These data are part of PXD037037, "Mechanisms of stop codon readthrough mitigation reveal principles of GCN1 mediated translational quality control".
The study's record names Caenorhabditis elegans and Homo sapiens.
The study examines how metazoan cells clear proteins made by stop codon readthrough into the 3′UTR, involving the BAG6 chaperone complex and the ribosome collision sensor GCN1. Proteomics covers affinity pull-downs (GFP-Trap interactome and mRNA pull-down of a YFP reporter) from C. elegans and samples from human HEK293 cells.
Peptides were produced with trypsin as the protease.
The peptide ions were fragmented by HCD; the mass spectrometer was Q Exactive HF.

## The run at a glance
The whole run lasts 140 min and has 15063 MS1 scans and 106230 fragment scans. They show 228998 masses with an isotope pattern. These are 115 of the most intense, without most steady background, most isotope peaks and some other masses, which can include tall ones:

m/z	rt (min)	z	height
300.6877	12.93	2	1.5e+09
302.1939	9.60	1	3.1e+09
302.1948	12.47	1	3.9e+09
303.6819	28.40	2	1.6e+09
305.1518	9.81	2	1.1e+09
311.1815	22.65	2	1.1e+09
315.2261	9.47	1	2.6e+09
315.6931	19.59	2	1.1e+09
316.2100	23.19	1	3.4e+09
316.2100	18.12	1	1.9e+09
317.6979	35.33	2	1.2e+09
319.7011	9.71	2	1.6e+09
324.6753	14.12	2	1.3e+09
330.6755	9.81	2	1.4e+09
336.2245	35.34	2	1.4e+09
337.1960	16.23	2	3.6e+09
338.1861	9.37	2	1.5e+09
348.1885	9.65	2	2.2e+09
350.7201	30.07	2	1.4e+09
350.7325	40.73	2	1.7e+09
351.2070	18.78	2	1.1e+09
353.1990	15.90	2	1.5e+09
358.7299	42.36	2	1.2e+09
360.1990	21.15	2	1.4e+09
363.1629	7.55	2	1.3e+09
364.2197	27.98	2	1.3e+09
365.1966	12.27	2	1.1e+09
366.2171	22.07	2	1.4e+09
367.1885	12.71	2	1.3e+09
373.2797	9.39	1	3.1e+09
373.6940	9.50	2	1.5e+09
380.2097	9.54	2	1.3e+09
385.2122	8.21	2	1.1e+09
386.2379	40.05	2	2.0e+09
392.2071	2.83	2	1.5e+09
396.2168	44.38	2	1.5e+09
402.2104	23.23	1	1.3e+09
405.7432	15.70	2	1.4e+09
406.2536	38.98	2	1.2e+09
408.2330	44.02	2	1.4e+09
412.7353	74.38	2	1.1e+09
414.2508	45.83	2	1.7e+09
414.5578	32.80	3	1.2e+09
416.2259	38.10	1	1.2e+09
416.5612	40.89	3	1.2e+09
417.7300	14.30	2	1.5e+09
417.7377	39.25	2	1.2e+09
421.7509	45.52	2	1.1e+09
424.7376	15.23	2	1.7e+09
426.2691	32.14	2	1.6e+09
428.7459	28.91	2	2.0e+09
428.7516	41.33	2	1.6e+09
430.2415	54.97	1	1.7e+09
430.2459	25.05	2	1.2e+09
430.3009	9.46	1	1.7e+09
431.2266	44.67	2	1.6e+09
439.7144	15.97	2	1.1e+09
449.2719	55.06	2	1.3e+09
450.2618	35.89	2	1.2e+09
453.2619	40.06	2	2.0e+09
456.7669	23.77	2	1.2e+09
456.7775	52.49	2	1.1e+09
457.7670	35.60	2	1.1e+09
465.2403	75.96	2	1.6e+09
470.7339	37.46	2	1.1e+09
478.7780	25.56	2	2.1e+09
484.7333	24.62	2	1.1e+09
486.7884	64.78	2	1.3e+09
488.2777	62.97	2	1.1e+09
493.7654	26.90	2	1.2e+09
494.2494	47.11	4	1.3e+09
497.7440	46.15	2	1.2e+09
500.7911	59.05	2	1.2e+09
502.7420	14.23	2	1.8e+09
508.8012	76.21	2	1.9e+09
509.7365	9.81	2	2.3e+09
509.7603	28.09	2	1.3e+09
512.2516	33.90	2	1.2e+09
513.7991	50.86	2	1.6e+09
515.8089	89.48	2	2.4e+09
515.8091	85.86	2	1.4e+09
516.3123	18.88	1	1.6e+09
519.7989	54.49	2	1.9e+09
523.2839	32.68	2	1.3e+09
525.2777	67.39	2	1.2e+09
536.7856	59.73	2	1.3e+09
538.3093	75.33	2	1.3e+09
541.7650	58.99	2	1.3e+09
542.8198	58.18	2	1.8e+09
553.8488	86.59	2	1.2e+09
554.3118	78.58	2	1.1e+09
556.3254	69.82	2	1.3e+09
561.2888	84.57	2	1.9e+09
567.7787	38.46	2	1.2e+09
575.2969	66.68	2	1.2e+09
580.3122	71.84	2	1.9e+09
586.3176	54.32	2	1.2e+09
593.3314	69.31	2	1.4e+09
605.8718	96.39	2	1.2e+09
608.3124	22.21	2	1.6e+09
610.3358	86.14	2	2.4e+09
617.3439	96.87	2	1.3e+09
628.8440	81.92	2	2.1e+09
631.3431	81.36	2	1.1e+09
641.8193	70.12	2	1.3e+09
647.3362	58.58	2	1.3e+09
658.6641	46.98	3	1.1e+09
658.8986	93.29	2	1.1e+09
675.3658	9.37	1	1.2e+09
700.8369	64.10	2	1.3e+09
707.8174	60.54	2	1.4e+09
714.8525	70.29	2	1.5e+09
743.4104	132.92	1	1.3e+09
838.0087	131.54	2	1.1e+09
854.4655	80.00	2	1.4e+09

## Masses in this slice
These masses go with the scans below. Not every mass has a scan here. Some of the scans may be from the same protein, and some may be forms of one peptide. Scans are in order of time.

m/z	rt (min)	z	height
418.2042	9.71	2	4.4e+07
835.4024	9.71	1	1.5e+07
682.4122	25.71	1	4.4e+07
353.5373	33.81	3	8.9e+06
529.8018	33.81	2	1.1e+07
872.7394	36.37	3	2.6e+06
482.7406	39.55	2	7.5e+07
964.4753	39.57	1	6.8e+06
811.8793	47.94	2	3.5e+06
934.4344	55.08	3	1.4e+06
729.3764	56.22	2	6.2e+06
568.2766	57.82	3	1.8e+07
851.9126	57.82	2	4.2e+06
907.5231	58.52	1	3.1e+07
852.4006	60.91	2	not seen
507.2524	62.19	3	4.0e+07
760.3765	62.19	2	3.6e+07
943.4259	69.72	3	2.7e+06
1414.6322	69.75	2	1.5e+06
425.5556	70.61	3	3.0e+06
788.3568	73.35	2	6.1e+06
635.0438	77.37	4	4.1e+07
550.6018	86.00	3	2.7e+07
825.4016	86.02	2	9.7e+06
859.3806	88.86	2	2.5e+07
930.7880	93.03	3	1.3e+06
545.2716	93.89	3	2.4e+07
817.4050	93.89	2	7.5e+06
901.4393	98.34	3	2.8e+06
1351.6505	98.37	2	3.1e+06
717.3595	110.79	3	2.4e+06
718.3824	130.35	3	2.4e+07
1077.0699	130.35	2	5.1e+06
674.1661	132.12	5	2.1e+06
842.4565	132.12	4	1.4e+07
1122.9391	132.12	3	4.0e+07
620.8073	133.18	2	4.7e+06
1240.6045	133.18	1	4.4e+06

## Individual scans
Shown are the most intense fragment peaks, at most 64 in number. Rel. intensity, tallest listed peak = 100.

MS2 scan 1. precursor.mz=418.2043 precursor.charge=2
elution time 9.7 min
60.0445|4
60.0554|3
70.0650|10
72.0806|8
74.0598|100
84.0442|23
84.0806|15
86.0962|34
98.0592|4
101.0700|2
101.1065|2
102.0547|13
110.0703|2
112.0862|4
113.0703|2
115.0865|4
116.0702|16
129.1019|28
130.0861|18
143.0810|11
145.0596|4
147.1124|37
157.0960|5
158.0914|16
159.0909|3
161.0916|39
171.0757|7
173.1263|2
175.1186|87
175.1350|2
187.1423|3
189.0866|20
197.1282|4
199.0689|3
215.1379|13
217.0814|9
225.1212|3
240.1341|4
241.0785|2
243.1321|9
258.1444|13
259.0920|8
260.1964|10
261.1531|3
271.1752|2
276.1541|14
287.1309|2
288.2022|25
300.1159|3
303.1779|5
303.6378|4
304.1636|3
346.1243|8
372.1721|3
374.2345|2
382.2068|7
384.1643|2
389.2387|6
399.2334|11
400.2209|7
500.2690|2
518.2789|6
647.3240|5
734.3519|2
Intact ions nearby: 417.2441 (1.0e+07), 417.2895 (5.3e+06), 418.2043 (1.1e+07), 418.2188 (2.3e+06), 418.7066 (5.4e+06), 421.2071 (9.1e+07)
Fragment assignments:
ion	m/z
y1	147.1124
y2	276.1541
y3	389.2387
y4	518.2789
y5	647.3240
y6	734.3519
b2	189.0866
y1-H2O	129.1019
y1-NH3	130.0861
y2-H2O	258.1444
y4-H2O	500.2690
b2-H2O	171.0757
b3-H2O	300.1159
a1	74.0598
a2	161.0916
SE-H2O internal	199.0689
EI-CO internal	215.1379
SE internal	217.0814
EI-H2O internal	225.1212
EI internal	243.1321
EE internal	259.0920
SEE internal	346.1243
imm(S)	60.0445
imm(E-H2O)	84.0442
imm(K-NH3)	84.0806
imm(L/I)	86.0962
imm(K)	101.1065
imm(E)	102.0547
Suggested sequence: TSEEIEK, 99%
Source protein: Glycerol kinase (GK, P32189, Homo sapiens) (or a close relative)

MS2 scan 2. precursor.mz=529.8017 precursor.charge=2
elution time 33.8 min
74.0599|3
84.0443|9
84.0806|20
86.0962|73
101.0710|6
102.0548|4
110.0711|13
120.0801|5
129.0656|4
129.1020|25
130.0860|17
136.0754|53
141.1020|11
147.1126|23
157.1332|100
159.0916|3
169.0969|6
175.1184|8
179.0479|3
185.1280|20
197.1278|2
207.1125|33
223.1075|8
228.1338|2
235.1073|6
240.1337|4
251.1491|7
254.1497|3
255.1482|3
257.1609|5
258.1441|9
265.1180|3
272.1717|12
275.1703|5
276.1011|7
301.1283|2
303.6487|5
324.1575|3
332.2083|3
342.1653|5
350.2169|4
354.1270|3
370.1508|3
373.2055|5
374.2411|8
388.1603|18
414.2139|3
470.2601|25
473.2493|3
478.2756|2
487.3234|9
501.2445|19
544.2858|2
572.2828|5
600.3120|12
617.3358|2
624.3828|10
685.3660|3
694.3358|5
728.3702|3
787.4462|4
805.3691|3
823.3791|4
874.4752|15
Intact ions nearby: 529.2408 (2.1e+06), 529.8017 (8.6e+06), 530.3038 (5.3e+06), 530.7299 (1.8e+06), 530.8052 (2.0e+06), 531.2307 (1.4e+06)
Fragment assignments:
ion	m/z
y1	147.1126
y2	275.1703
y3	374.2411
y4	487.3234
y5	624.3828
y6	787.4462
y7	874.4752
b2	185.1280
b5	572.2828
b6	685.3660
y1-H2O	129.1020
y1-NH3	130.0860
y2-H2O	257.1609
y2-NH3	258.1441
b3-H2O	254.1497
a2	157.1332
a5	544.2858
VQ internal	228.1338
HL internal	251.1491
YH internal	301.1283
HLV internal	350.2169
SYH-H2O internal	370.1508
SYH internal	388.1603
YHL internal	414.2139
HLVQ internal	478.2756
ISYH internal	501.2445
imm(Q-NH3)	84.0443
imm(K-NH3)	84.0806
imm(L/I)	86.0962
imm(Q)	101.0710
imm(H)	110.0711
imm(Y)	136.0754
Suggested sequence: AISYHLVQK, 99%
Source protein: FAST kinase domain-containing protein 4 (TBRG4, Q969Z0, Homo sapiens)

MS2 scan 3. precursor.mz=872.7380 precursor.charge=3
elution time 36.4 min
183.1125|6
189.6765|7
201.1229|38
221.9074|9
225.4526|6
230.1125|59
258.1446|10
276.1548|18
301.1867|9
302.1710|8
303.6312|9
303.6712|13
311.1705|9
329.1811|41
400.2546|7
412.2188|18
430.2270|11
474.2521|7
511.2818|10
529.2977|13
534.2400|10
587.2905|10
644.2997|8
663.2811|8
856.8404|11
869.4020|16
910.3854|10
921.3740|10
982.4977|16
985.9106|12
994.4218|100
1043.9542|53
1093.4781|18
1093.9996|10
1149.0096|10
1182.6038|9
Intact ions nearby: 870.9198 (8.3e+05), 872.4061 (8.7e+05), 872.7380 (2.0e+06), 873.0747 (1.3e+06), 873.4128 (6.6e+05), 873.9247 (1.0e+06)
Fragment assignments:
ion	m/z
y2	276.1548
y4	534.2400
y5	663.2811
y7	921.3740
y15++	910.3854
y17++	994.4218
y18++	1043.9542
y19++	1093.4781
b2	201.1229
b3	302.1710
b4	430.2270
b5	529.2977
y2-H2O	258.1446
y17-NH3++	985.9106
y20-NH3++	1149.0096
b2-H2O	183.1125
b4-H2O	412.2188
b5-H2O	511.2818
TQ internal	230.1125
VTQ-H2O internal	311.1705
VTQ internal	329.1811
Suggested sequence: TVTQVVPAEGQENGQREEEEEEK picked at isotope +1, 90%
Source protein: Apoptotic chromatin condensation inducer in the nucleus (ACIN1, Q9UKV3, Homo sapiens)

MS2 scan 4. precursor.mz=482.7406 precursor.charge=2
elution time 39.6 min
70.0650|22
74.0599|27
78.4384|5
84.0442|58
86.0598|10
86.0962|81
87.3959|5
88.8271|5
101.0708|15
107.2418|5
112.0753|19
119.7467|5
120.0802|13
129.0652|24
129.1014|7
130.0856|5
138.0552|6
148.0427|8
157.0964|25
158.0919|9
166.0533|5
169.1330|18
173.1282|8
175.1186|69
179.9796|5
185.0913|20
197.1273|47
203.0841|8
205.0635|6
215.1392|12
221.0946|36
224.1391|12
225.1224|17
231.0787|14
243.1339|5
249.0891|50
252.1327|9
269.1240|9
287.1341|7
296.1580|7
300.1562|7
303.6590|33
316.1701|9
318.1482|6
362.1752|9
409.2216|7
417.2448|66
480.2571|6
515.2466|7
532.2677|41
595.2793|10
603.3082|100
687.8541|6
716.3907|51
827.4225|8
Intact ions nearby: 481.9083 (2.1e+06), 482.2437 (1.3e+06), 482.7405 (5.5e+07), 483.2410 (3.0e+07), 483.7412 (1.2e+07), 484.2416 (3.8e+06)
Fragment assignments:
ion	m/z
y1	175.1186
y3	417.2448
y4	532.2677
y5	603.3082
y6	716.3907
y7++	409.2216
b2	249.0891
b3	362.1752
y1-NH3	158.0919
y2-NH3	287.1341
y4-NH3	515.2466
b2-CH4SO	185.0913
b2-H2O	231.0787
a2	221.0946
TL-H2O internal	197.1273
TL internal	215.1392
IE-H2O internal	225.1224
IE internal	243.1339
LAD internal	300.1562
imm(T)	74.0599
imm(E-H2O)	84.0442
imm(L/I)	86.0962
Suggested sequence: M(ox)TLADIER, 99%
Source protein: Electrogenic aspartate/glutamate antiporter SLC25A13, mitochondrial (SLC25A13, Q9UJS0, Homo sapiens)

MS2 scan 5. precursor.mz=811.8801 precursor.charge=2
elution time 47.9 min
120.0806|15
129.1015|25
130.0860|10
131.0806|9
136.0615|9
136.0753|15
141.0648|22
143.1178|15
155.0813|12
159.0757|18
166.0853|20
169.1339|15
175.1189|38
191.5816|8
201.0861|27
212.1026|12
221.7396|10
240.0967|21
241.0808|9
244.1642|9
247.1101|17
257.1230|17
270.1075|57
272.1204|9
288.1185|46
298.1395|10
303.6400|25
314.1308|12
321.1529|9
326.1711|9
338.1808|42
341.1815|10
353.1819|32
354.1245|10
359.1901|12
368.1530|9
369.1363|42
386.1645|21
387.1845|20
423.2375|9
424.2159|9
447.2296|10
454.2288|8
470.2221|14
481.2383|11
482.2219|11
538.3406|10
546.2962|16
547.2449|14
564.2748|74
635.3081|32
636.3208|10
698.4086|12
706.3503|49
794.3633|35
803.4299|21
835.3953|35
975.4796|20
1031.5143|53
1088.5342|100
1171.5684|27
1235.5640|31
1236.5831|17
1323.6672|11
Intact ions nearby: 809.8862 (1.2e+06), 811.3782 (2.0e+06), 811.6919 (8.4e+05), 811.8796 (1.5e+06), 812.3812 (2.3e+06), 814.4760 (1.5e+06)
Fragment assignments: no ion series assigned
Suggested sequence: no confident match

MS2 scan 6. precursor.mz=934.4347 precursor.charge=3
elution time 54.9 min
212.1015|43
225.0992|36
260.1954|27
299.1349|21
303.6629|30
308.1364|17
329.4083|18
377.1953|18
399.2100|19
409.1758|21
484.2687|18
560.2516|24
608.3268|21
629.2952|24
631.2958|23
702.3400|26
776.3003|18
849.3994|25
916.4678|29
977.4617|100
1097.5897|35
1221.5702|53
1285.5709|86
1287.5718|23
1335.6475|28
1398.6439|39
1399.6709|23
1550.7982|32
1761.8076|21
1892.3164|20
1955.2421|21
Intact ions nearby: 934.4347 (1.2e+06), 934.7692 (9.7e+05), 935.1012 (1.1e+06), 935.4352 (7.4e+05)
Fragment assignments:
ion	m/z
y2	260.1954
y11	1285.5709
y12	1398.6439
b2	225.0992
b4++	212.1015
b5	560.2516
b6	631.2958
b7	702.3400
b8	849.3994
b9	977.4617
y11-CH4SO	1221.5702
b3-H2O	308.1364
b12-H2O++	629.2952
PNS internal	299.1349
PHAA internal	377.1953
Suggested sequence: HSTPHAAFQPNSQIGEEM(ox)SQNSFIK, 90%
Source protein: Apoptotic chromatin condensation inducer in the nucleus (ACIN1, Q9UKV3, Homo sapiens)

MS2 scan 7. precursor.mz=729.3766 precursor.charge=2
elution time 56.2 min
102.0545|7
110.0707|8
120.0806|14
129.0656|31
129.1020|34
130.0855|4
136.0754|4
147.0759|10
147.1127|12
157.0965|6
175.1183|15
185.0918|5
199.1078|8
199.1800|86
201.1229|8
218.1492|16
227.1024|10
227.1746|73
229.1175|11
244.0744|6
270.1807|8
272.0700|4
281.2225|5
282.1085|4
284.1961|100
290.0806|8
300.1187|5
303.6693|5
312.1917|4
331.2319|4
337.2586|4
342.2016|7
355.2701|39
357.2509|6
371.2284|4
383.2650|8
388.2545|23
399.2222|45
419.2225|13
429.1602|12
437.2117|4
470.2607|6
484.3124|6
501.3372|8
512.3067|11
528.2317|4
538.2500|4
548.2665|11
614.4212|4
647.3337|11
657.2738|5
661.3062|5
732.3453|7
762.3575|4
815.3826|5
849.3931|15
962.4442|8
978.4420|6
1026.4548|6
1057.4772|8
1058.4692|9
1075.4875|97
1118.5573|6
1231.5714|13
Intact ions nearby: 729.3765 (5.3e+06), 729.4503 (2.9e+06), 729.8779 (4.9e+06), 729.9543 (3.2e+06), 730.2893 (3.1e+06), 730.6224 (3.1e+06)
Fragment assignments:
ion	m/z
y1	147.1127
y4	419.2225
y5	548.2665
y6	647.3337
y7	762.3575
y8	849.3931
y9	978.4420
y10	1075.4875
y10++	538.2500
y12	1231.5714
b2	227.1746
b3	284.1961
b4	383.2650
y1-H2O	129.1020
y1-NH3	130.0855
y10-H2O	1057.4772
y10-NH3	1058.4692
a2	199.1800
a4	355.2701
GV internal	157.0965
PE-CO internal	199.1078
VE-CO internal	201.1229
PE internal	227.1024
VE internal	229.1175
IGV internal	270.1807
PESD internal	429.1602
PESDV internal	528.2317
PESDVE internal	657.2738
imm(E)	102.0545
Suggested sequence: LIGVPESDVENGTK, 99%
Source protein: LINE-1 retrotransposable element ORF1 protein (L1RE1, Q9UN81, Homo sapiens)

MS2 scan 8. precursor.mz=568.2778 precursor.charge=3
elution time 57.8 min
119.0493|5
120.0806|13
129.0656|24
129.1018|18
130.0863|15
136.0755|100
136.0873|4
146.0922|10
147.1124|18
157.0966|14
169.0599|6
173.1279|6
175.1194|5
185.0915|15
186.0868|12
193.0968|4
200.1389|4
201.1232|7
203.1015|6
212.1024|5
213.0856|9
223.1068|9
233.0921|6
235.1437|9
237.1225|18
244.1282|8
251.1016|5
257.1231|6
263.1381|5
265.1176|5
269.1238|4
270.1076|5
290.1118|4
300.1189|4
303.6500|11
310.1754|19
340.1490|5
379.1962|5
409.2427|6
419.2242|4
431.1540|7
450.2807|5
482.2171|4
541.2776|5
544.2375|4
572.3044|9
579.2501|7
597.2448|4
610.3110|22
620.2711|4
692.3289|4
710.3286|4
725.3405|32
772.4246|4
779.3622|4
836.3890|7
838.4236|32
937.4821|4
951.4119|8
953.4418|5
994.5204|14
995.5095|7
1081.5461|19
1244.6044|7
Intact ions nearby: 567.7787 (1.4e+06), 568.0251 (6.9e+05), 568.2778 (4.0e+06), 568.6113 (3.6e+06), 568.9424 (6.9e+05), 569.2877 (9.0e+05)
Fragment assignments:
ion	m/z
y1	147.1124
y3	450.2807
y4	610.3110
y5	725.3405
y6	838.4236
y7	937.4821
y8	994.5204
y9	1081.5461
y9++	541.2776
y10	1244.6044
b2	129.0656
b3	257.1231
y1-H2O	129.1018
y1-NH3	130.0863
y13-NH3++	779.3622
GV internal	157.0966
TT-H2O internal	185.0915
GQ internal	186.0868
TT internal	203.1015
YS-CO internal	223.1068
YS-H2O internal	233.0921
TY-CO internal	237.1225
SGV internal	244.1282
YS internal	251.1016
TY internal	265.1176
imm(F)	120.0806
imm(Y)	136.0755
Suggested sequence: AGQTTYSGVIDC(cam)FRK, 99%
Source protein: Electrogenic aspartate/glutamate antiporter SLC25A13, mitochondrial (SLC25A13, Q9UJS0, Homo sapiens) (or a close relative)

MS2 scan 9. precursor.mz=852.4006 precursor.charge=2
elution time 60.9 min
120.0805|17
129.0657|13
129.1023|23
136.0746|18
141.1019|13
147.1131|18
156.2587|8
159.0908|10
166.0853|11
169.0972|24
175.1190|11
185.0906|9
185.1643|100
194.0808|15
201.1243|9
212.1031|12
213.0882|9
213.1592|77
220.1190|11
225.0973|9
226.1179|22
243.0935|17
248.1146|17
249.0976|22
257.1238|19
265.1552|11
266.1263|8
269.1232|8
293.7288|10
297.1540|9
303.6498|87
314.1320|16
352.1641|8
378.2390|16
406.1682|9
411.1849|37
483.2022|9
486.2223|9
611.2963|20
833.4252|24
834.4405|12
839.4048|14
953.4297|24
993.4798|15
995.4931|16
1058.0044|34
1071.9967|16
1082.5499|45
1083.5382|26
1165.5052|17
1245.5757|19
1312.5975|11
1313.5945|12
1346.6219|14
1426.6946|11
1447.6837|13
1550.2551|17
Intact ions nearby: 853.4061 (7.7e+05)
Relative to scan 8, this peptide measures about 0.98 Da heavier. Recurring here: scan 8's b2, b3 and y1. Shifted by that mass: scan 8's y4 to 611.2963, y6 to 839.4048, y8 to 995.4931, y10 to 1245.5757.
Fragment assignments:
ion	m/z
y1	147.1131
y4	611.2963
y6	839.4048
y8	995.4931
y10	1245.5757
y11	1346.6219
y12	1447.6837
b2	129.0657
b3	257.1238
y1-H2O	129.1023
imm(F)	120.0805
imm(Y)	136.0746
Suggested sequence: AGQTTYSGVIDC(cam)FR(cit)K, 85%; alternatively anything else, 15%
Source protein: Electrogenic aspartate/glutamate antiporter SLC25A13, mitochondrial (SLC25A13, Q9UJS0, Homo sapiens) (or a close relative)

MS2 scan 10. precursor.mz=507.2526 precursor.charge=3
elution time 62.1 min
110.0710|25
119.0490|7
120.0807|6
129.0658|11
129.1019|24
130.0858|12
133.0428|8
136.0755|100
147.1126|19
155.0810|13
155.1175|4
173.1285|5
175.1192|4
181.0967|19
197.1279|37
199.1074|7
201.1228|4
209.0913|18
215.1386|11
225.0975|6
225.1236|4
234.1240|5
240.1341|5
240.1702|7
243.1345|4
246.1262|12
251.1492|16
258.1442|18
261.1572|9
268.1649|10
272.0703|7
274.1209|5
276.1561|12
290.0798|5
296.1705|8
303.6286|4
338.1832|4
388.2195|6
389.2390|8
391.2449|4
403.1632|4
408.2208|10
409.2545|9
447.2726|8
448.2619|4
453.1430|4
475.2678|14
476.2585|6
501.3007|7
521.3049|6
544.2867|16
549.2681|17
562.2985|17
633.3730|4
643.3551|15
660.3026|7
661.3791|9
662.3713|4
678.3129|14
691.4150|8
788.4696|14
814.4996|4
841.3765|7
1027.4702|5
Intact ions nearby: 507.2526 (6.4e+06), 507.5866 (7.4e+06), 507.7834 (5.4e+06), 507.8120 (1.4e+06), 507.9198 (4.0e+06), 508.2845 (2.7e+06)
Fragment assignments:
ion	m/z
y1	147.1126
y2	276.1561
y3	389.2390
y4	549.2681
y5	678.3129
y6	841.3765
y8	1027.4702
b2	243.1345
y1-H2O	129.1019
y1-NH3	130.0858
y2-H2O	258.1442
y5-H2O	660.3026
b2-H2O	225.1236
b4-H2O	475.2678
b5-H2O	562.2985
a2	215.1386
HS internal	225.0975
C(cam)I-CO internal	246.1262
LH internal	251.1492
EC(cam)-H2O internal	272.0703
C(cam)I internal	274.1209
EC(cam) internal	290.0798
LHS internal	338.1832
EC(cam)I internal	403.1632
YEC(cam) internal	453.1430
imm(H)	110.0710
imm(C(cam))	133.0428
imm(Y)	136.0755
Suggested sequence: EILHSVYEC(cam)IEK, 99%
Source protein: Glycerol kinase (GK, P32189, Homo sapiens) (or a close relative)
Looks chimeric with: EPPGLIFNK (2+, m/z 507.78): y2 261.1572, y3 408.2208, y4 521.3049, y6 691.4150, y7 788.4696

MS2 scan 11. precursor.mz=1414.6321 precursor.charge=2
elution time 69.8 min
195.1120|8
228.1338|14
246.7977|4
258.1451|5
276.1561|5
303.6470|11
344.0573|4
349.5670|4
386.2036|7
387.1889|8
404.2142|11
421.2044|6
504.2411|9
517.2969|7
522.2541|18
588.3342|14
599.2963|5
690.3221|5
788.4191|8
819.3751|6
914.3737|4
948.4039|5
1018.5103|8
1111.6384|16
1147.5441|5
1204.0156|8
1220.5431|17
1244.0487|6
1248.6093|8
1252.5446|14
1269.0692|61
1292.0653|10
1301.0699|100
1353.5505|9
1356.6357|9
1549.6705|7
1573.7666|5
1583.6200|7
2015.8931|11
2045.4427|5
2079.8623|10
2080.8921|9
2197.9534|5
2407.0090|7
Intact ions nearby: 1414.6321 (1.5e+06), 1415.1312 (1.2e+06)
Fragment assignments:
ion	m/z
y2	276.1561
y3	404.2142
y4	517.2969
y5	588.3342
y7	788.4191
y9	1018.5103
y10	1147.5441
y11	1248.6093
y18	2079.8623
y21	2407.0090
y21++	1204.0156
y22++	1252.5446
y23++	1301.0699
b2	228.1338
y2-H2O	258.1451
y3-H2O	386.2036
y3-NH3	387.1889
y18-CH4SO	2015.8931
y22-CH4SO++	1220.5431
y22-NH3++	1244.0487
y23-CH4SO++	1269.0692
y23-H2O++	1292.0653
PP internal	195.1120
PPPE internal	421.2044
PPPET internal	522.2541
Suggested sequence: VQPPPETPAEEEM(ox)ETETEAEALQEK, 99%
Source protein: Proline-, glutamic acid- and leucine-rich protein 1 (PELP1, Q8IZL8, Homo sapiens)

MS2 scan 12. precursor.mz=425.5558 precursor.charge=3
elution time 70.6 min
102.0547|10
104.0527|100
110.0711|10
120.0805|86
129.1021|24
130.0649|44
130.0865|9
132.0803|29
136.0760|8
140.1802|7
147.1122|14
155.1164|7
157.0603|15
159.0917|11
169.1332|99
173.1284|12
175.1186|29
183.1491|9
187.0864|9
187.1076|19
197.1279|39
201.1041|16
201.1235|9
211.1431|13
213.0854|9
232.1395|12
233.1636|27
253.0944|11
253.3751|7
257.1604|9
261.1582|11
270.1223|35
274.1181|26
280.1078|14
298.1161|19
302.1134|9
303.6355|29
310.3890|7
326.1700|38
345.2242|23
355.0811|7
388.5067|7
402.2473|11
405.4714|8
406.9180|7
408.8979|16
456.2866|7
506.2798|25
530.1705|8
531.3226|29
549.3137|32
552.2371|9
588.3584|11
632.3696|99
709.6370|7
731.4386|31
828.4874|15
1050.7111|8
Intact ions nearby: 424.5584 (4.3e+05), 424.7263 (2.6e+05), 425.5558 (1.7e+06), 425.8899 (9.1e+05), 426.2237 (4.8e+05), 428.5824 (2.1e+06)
Fragment assignments:
ion	m/z
y1	175.1186
y2	232.1395
y3	345.2242
y4	531.3226
y5	632.3696
y6	731.4386
y7	828.4874
b2-H2O	298.1161
a1	102.0547
imm(M)	104.0527
imm(W)	159.0917
Suggested sequence: EWMPVTK(cm)LGR, 75%; alternatively anything else, 25%
Source protein: Small ribosomal subunit protein uS5 (RPS2, P15880, Homo sapiens), if the peptide is right

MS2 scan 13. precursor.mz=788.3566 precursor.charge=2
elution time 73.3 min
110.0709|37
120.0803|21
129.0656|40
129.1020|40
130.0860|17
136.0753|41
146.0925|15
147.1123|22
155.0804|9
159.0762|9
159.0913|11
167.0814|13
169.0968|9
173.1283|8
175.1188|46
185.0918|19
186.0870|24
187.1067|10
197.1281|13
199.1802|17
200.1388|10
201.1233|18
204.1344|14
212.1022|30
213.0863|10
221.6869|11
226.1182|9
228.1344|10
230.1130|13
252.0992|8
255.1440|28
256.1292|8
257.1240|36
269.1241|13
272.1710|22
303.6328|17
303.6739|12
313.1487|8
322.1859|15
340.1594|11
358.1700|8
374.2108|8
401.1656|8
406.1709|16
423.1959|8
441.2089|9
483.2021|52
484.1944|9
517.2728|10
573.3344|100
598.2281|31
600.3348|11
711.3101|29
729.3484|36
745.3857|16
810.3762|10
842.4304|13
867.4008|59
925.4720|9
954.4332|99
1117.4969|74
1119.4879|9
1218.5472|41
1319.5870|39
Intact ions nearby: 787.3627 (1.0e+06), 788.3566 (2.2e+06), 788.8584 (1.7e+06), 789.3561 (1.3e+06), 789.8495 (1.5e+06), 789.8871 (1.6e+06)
Fragment assignments: no ion series assigned
Suggested sequence: unidentified

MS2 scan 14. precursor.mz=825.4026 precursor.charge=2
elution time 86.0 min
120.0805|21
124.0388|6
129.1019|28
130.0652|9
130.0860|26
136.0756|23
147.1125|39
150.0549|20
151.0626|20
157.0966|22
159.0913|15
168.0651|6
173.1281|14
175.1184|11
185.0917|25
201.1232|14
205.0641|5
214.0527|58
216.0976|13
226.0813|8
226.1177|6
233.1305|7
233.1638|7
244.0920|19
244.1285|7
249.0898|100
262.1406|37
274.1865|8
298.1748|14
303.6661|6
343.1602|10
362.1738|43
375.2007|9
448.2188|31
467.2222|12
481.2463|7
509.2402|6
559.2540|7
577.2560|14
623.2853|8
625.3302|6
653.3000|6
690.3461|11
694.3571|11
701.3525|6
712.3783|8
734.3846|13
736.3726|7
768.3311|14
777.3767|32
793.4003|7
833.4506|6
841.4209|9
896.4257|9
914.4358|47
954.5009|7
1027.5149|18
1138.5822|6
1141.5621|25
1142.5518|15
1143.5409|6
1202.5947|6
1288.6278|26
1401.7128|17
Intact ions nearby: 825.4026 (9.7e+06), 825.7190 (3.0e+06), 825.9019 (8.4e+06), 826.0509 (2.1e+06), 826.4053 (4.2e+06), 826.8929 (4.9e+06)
Fragment assignments:
ion	m/z
y1	147.1125
y2	262.1406
y3	448.2188
y4	577.2560
y5	690.3461
y6	777.3767
y7	914.4358
y8	1027.5149
y9	1141.5621
y10	1288.6278
y11	1401.7128
b2	249.0898
b3	362.1738
b4	509.2402
b5	623.2853
b6	736.3726
b10	1202.5947
y1-H2O	129.1019
y1-NH3	130.0860
y2-H2O	244.1285
y4-H2O	559.2540
y7-H2O	896.4257
b2-CH4SO	185.0917
b3-CH4SO	298.1748
b10-CH4SO	1138.5822
a4	481.2463
prec-CH4SO++	793.4003
SL-CO internal	173.1281
SL internal	201.1232
LFN internal	375.2007
HSLE internal	467.2222
imm(F)	120.0805
imm(W)	159.0913
Suggested sequence: TM(ox)LFNIHSLEWDK, 99%
Source protein: Glycerol kinase (GK, P32189, Homo sapiens) (or a close relative)

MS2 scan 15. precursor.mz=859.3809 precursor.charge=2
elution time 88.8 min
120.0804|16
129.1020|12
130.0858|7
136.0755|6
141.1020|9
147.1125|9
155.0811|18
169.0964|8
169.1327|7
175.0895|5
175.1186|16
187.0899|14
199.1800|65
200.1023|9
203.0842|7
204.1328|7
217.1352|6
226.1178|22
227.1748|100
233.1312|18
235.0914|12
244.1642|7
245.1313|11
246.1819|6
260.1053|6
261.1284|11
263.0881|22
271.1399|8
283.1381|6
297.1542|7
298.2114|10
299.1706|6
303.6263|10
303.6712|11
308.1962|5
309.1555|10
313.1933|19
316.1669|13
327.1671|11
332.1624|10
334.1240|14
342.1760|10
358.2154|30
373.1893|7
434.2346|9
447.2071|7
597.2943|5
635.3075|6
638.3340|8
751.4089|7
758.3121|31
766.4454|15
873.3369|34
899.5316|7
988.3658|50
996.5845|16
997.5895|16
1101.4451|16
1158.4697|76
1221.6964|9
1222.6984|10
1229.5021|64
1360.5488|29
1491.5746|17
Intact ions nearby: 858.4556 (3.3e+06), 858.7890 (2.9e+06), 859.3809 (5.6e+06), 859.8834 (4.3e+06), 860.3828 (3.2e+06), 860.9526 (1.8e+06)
Fragment assignments: no ion series assigned
Suggested sequence: not identified

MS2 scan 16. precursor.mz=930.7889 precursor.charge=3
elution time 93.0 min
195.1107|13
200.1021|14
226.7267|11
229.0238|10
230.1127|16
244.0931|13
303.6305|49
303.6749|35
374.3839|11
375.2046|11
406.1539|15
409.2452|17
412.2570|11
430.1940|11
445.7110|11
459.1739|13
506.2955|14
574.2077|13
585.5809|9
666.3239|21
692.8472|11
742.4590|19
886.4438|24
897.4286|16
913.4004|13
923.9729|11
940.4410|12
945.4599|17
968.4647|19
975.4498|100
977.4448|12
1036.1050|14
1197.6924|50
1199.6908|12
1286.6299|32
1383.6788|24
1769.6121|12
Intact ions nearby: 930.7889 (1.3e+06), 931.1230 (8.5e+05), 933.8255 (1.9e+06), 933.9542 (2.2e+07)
Fragment assignments:
ion	m/z
y6	666.3239
y9	975.4498
y12	1286.6299
y13	1383.6788
b6	574.2077
b9	897.4286
b10	968.4647
PPTI internal	409.2452
PPPTI internal	506.2955
Suggested sequence: AGSNEDPILAPSGTPPPTIPPDETFGGR, 90%
Source protein: Proline-, glutamic acid- and leucine-rich protein 1 (PELP1, Q8IZL8, Homo sapiens)

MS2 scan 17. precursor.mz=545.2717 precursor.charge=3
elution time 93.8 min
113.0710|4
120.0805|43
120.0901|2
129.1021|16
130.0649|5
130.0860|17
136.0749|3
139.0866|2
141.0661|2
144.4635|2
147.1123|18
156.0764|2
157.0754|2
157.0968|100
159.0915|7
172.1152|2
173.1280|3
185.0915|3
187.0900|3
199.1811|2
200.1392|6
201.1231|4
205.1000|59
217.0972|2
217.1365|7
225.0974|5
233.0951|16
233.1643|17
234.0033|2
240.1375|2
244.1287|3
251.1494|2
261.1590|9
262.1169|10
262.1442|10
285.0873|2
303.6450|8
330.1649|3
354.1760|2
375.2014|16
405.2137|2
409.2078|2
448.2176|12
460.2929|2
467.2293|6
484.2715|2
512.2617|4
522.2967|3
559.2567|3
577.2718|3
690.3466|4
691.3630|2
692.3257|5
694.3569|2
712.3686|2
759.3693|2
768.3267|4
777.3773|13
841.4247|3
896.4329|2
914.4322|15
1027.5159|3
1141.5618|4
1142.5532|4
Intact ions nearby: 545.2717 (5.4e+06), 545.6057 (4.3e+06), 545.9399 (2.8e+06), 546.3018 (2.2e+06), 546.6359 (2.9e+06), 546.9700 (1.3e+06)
Against scan 14, this peptide measures about 16.00 Da lighter. The peaks in common include that scan's y1, y2, y3, y5, y6, y7, y8 and y9. Shifted by that mass: scan 14's b2 to 233.0951.
Fragment assignments:
ion	m/z
y1	147.1123
y2	262.1442
y3	448.2176
y5	690.3466
y6	777.3773
y7	914.4322
y8	1027.5159
y9	1141.5618
b2	233.0951
y1-H2O	129.1021
y1-NH3	130.0860
y2-H2O	244.1287
y4-H2O	559.2567
y6-H2O	759.3693
y7-H2O	896.4329
a2	205.1000
SL-CO internal	173.1280
SL internal	201.1231
HS internal	225.0974
LF-CO internal	233.1643
IH internal	251.1494
LF internal	261.1590
FN internal	262.1169
SLE internal	330.1649
LFN internal	375.2014
FNIH internal	512.2617
imm(F)	120.0805
imm(W)	159.0915
Suggested sequence: TMLFNIHSLEWDK, 99%
Source protein: Glycerol kinase (GK, P32189, Homo sapiens) (or a close relative)

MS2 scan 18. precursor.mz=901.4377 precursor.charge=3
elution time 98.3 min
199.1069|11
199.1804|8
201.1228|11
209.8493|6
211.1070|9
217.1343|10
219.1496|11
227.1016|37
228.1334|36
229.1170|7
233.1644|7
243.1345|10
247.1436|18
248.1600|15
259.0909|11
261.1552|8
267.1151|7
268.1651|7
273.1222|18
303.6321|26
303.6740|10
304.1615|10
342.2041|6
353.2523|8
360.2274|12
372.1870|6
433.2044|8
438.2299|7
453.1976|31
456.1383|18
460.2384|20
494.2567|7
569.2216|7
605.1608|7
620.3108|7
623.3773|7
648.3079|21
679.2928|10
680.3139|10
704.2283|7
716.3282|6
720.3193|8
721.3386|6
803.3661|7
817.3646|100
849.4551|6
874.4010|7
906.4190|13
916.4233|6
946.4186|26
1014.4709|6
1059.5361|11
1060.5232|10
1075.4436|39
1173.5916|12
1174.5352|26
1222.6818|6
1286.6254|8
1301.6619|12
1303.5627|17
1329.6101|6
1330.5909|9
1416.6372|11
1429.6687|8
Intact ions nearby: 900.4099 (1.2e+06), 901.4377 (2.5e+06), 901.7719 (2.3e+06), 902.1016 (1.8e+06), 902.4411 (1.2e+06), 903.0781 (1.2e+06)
Fragment assignments:
ion	m/z
y2	304.1615
y3	433.2044
y6	720.3193
y7	817.3646
y8	946.4186
y9	1075.4436
y10	1174.5352
y11	1303.5627
y12	1416.6372
b2	228.1334
b6	680.3139
b8	906.4190
b11	1173.5916
b2-NH3	211.1070
PGL internal	268.1651
LEV internal	342.2041
PEPE internal	453.1976
PEPGL internal	494.2567
PGLLLE internal	623.3773
PEPEPE internal	679.2928
Suggested sequence: VQPEPEPEPGLLLEVEEPGTEEER, 99%
Source protein: Proline-, glutamic acid- and leucine-rich protein 1 (PELP1, Q8IZL8, Homo sapiens)

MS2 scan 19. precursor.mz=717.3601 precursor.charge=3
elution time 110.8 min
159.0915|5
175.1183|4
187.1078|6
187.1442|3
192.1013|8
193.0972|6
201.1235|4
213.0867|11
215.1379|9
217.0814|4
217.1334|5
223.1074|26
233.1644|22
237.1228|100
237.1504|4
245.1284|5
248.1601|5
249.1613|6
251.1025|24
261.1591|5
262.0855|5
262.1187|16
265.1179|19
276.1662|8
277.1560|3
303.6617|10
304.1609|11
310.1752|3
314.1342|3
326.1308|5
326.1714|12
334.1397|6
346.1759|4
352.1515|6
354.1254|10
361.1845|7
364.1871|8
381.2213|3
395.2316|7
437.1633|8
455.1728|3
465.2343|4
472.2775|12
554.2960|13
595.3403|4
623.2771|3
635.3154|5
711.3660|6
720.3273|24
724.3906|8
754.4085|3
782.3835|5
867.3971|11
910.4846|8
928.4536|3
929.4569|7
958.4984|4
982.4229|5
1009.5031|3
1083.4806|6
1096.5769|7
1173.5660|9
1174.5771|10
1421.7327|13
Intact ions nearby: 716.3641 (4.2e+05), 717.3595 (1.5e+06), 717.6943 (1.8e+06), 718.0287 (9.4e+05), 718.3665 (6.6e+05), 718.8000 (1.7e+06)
Fragment assignments:
ion	m/z
y2	248.1601
y3	395.2316
y5	595.3403
y6	724.3906
y7	910.4846
y8	1096.5769
y11	1421.7327
y11++	711.3660
b2	265.1179
b3	352.1515
b3-H2O	334.1397
a2	237.1228
TPD internal	314.1342
PDL internal	326.1714
SYL-H2O internal	346.1759
SYL internal	364.1871
SYLT internal	465.2343
imm(W)	159.0915
Suggested sequence: TYSYLTPDLWK(cm)ETVFTK, 75%; alternatively anything else, 25%
Source protein: Small ribosomal subunit protein uS5 (RPS2, P15880, Homo sapiens), if the peptide is right

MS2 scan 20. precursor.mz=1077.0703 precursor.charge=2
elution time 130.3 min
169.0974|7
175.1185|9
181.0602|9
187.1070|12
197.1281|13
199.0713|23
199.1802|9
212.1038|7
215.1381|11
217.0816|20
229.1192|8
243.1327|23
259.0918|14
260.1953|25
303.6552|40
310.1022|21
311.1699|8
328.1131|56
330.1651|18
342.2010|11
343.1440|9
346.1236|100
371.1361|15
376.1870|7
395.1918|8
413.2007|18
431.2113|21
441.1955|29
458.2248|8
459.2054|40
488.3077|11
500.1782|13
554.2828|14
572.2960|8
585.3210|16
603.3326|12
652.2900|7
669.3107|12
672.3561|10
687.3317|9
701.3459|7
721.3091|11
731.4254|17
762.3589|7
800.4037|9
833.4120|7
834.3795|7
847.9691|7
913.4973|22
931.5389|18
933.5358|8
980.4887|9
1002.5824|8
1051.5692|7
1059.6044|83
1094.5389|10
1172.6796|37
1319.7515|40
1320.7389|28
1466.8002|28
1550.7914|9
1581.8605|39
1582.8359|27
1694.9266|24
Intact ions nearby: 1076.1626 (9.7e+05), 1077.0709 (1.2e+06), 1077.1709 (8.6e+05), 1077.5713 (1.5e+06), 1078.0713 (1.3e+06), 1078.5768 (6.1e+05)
Fragment assignments:
ion	m/z
y2	260.1953
y4	488.3077
y5	603.3326
y6	731.4254
y8	931.5389
y9	1002.5824
y10	1059.6044
y11	1172.6796
y12	1319.7515
y13	1466.8002
y14	1581.8605
y15	1694.9266
y15++	847.9691
b2	217.0816
b3	346.1236
b4	459.2054
b5	572.2960
b6	687.3317
b7	834.3795
b9	1094.5389
b14	1550.7914
b15++	833.4120
y5-H2O	585.3210
b2-H2O	199.0713
b3-H2O	328.1131
b4-H2O	441.1955
b5-H2O	554.2828
b6-H2O	669.3107
a4	431.2113
EI-CO internal	215.1381
ID internal	229.1192
EI internal	243.1327
SEI internal	330.1651
IID internal	342.2010
IDF internal	376.1870
Suggested sequence: ESEIIDFFLGASLKDEVLK, 99%
Source protein: Small ribosomal subunit protein uS5 (RPS2, P15880, Homo sapiens)

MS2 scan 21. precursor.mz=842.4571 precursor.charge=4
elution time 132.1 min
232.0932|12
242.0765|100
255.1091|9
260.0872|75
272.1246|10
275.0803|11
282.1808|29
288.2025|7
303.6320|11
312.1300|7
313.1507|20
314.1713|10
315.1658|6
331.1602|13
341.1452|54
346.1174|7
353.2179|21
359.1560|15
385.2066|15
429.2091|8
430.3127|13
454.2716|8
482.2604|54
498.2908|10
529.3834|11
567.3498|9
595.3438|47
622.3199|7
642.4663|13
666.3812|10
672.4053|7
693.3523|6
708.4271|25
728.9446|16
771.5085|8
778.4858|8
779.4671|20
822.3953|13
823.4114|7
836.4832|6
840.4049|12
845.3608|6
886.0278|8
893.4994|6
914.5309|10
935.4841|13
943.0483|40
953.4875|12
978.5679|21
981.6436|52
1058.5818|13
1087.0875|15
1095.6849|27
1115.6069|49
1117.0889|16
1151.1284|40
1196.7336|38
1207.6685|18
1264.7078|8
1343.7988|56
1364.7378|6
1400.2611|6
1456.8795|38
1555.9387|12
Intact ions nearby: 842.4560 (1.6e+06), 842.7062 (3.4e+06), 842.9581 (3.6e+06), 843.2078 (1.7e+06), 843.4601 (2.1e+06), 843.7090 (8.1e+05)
Fragment assignments:
ion	m/z
y2	288.2025
y3	430.3127
y4	529.3834
y5	642.4663
y6	771.5085
y8	981.6436
y9	1095.6849
y10	1196.7336
y11	1343.7988
y11++	672.4053
y12	1456.8795
y12++	728.9446
y13	1555.9387
y13++	778.4858
y15++	886.0278
y16++	914.5309
y17++	943.0483
y18++	978.5679
y19++	1058.5818
y20++	1087.0875
y21++	1115.6069
y22++	1151.1284
y23++	1207.6685
b3	260.0872
b4	359.1560
b9	840.4049
b10	953.4875
b3-H2O	242.0765
b4-H2O	341.1452
b7-H2O	622.3199
b8-H2O	693.3523
b9-H2O	822.3953
b10-H2O	935.4841
a3	232.0932
a4	331.1602
AAE internal	272.1246
GGC(cam) internal	275.0803
PLA internal	282.1808
TNP internal	313.1507
AEI internal	314.1713
SQV internal	315.1658
AGGC(cam) internal	346.1174
PLAA internal	353.2179
LAAE internal	385.2066
PLAAE internal	482.2604
PLAAEI internal	595.3438
Suggested sequence: DGSVPLAAEILAGGC(cam)AGGSQVIFTNPLEIVK(me)IR, 90%
Source protein: Electrogenic aspartate/glutamate antiporter SLC25A13, mitochondrial (SLC25A13, Q9UJS0, Homo sapiens)

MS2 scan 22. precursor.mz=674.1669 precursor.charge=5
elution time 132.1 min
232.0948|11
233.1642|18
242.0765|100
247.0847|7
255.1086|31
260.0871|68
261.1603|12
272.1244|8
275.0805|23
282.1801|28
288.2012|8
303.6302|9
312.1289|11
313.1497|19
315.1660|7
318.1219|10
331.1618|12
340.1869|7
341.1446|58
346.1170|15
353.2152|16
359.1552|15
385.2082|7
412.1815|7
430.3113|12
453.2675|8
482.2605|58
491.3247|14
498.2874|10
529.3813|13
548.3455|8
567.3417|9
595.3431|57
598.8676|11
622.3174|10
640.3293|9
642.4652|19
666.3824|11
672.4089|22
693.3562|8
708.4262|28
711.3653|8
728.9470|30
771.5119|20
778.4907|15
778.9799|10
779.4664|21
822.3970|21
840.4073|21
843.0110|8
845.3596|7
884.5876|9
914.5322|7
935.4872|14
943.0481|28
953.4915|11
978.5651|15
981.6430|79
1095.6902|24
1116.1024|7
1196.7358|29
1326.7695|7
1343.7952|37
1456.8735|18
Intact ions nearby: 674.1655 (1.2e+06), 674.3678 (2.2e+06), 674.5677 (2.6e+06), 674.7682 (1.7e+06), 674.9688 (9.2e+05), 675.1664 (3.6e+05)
The same neutral mass as scan 21, in a different charge state and at about the same time. Shared peaks include that scan's y10, y11, y11++, y12, y12++, y16++, y17++ and y18++.
Fragment assignments:
ion	m/z
y2	288.2012
y3	430.3113
y4	529.3813
y5	642.4652
y6	771.5119
y7	884.5876
y8	981.6430
y8++	491.3247
y9	1095.6902
y9++	548.3455
y10	1196.7358
y10++	598.8676
y11	1343.7952
y11++	672.4089
y12	1456.8735
y12++	728.9470
y16++	914.5322
y17++	943.0481
y18++	978.5651
b3	260.0871
b4	359.1552
b7	640.3293
b8	711.3653
b9	840.4073
b10	953.4915
y11-NH3	1326.7695
b3-H2O	242.0765
b4-H2O	341.1446
b7-H2O	622.3174
b8-H2O	693.3562
b9-H2O	822.3970
b10-H2O	935.4872
a3	232.0948
a4	331.1618
IF-CO internal	233.1642
IF internal	261.1603
AAE internal	272.1244
GGC(cam) internal	275.0805
PLA internal	282.1801
TNP internal	313.1497
SQV internal	315.1660
PLE internal	340.1869
AGGC(cam) internal	346.1170
PLAA internal	353.2152
LAAE internal	385.2082
PLEI internal	453.2675
PLAAE internal	482.2605
PLAAEI internal	595.3431
Suggested sequence: DGSVPLAAEILAGGC(cam)AGGSQVIFTNPLEIVK(me)IR, 90%
Source protein: Electrogenic aspartate/glutamate antiporter SLC25A13, mitochondrial (SLC25A13, Q9UJS0, Homo sapiens)

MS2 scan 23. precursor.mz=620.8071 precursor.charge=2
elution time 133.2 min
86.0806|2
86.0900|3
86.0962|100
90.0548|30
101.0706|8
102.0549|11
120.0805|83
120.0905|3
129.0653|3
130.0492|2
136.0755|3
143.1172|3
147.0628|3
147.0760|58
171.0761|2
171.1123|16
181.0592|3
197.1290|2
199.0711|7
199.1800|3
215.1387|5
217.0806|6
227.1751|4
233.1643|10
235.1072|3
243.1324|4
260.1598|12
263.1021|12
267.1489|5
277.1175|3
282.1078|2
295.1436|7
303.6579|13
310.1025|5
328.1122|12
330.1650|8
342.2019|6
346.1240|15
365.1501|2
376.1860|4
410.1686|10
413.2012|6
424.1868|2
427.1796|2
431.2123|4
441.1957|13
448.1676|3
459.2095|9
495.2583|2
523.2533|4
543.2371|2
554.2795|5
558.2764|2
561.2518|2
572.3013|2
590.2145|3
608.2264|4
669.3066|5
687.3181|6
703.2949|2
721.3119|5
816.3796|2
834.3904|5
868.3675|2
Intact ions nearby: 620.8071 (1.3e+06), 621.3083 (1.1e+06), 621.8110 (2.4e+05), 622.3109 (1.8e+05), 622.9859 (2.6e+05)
Against scan 20, this peptide measures about 912.53 Da lighter. The peaks in common include scan 20's b2, b3, b4, b6 and b7. Shifted by that mass: scan 20's y9 to 90.0548 (y1 here), y10 to 147.0760 (y2 here), y11 to 260.1598 (y3 here).
Fragment assignments:
ion	m/z
y1	90.0548
y2	147.0760
y3	260.1598
b2	217.0806
b3	346.1240
b4	459.2095
b6	687.3181
b7	834.3904
y2-H2O	129.0653
b2-H2O	199.0711
b3-H2O	328.1122
b4-H2O	441.1957
b5-H2O	554.2795
b6-H2O	669.3066
b7-H2O	816.3796
a1	102.0549
a4	431.2123
LG-CO internal	143.1172
LG internal	171.1123
II-CO internal	199.1800
EI-CO internal	215.1387
II internal	227.1751
DF-CO internal	235.1072
EI internal	243.1324
DF internal	263.1021
FF-CO internal	267.1489
FF internal	295.1436
SEI internal	330.1650
IID internal	342.2019
IDF internal	376.1860
DFF internal	410.1686
IDFF internal	523.2533
imm(L/I)	86.0962
imm(F)	120.0805
Suggested sequence: ESEIIDFFLGA, 99%
Source protein: Small ribosomal subunit protein uS5 (RPS2, P15880, Homo sapiens)

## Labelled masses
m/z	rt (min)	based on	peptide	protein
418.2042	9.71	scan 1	TSEEIEK	GK (or a close relative)
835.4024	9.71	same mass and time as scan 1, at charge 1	TSEEIEK	GK (or a close relative)
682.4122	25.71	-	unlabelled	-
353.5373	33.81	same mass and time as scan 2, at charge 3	AISYHLVQK	TBRG4
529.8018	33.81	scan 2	AISYHLVQK	TBRG4
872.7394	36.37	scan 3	TVTQVVPAEGQENGQREEEEEEK picked at isotope +1	ACIN1
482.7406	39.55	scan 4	M(ox)TLADIER	SLC25A13
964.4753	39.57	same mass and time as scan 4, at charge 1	M(ox)TLADIER	SLC25A13
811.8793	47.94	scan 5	unlabelled	-
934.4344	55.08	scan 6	HSTPHAAFQPNSQIGEEM(ox)SQNSFIK	ACIN1
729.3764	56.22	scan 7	LIGVPESDVENGTK	L1RE1
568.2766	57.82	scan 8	AGQTTYSGVIDC(cam)FRK	SLC25A13 (or a close relative)
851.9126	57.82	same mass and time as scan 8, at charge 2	AGQTTYSGVIDC(cam)FRK	SLC25A13 (or a close relative)
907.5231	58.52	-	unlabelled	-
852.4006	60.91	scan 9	AGQTTYSGVIDC(cam)FR(cit)K	SLC25A13 (or a close relative)
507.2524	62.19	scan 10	EILHSVYEC(cam)IEK	GK (or a close relative)
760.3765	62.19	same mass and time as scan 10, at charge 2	EILHSVYEC(cam)IEK	GK (or a close relative)
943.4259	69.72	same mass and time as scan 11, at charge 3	VQPPPETPAEEEM(ox)ETETEAEALQEK	PELP1
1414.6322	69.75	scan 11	VQPPPETPAEEEM(ox)ETETEAEALQEK	PELP1
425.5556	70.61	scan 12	EWMPVTK(cm)LGR (uncertain)	RPS2, if the peptide is right
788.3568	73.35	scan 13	unlabelled	-
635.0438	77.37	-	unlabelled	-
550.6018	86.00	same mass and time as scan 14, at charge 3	TM(ox)LFNIHSLEWDK	GK (or a close relative)
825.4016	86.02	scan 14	TM(ox)LFNIHSLEWDK	GK (or a close relative)
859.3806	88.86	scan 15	unlabelled	-
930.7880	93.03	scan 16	AGSNEDPILAPSGTPPPTIPPDETFGGR	PELP1
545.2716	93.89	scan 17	TMLFNIHSLEWDK	GK (or a close relative)
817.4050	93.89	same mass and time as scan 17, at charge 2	TMLFNIHSLEWDK	GK (or a close relative)
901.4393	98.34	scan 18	VQPEPEPEPGLLLEVEEPGTEEER	PELP1
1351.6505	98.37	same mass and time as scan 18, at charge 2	VQPEPEPEPGLLLEVEEPGTEEER	PELP1
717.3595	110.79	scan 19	TYSYLTPDLWK(cm)ETVFTK (uncertain)	RPS2, if the peptide is right
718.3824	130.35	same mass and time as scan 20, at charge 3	ESEIIDFFLGASLKDEVLK	RPS2
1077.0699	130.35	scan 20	ESEIIDFFLGASLKDEVLK	RPS2
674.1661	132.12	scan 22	DGSVPLAAEILAGGC(cam)AGGSQVIFTNPLEIVK(me)IR	SLC25A13
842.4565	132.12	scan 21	DGSVPLAAEILAGGC(cam)AGGSQVIFTNPLEIVK(me)IR	SLC25A13
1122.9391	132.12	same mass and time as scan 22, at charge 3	DGSVPLAAEILAGGC(cam)AGGSQVIFTNPLEIVK(me)IR	SLC25A13
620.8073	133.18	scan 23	ESEIIDFFLGA	RPS2
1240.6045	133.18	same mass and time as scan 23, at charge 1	ESEIIDFFLGA	RPS2

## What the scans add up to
- Scans 1, 10, 14 and 17: 3 peptides of Glycerol kinase (GK, P32189, Homo sapiens). These scans cover residues 59-70, 205-217 and 347-353 of its 559 residues. Each could also come from a close relative.
- Scans 3 and 6: 2 peptides of Apoptotic chromatin condensation inducer in the nucleus (ACIN1, Q9UKV3, Homo sapiens). These scans cover residues 114-138 and 920-942 of its 1341 residues.
- Scans 4, 8, 9, 21 and 22: 3 peptides of Electrogenic aspartate/glutamate antiporter SLC25A13, mitochondrial (SLC25A13, Q9UJS0, Homo sapiens). These scans cover residues 285-292, 423-455 and 554-568 of its 675 residues. 1 of the peptides could also come from a close relative.
- Scans 11, 16 and 18: 3 peptides of Proline-, glutamic acid- and leucine-rich protein 1 (PELP1, Q8IZL8, Homo sapiens). These scans cover residues 732-759, 995-1018 and 1076-1100 of its 1130 residues.
- Scans 20 and 23: 2 peptides of Small ribosomal subunit protein uS5 (RPS2, P15880, Homo sapiens). These scans cover residues 90-108 of its 293 residues. Scans 12 and 19 may belong here too.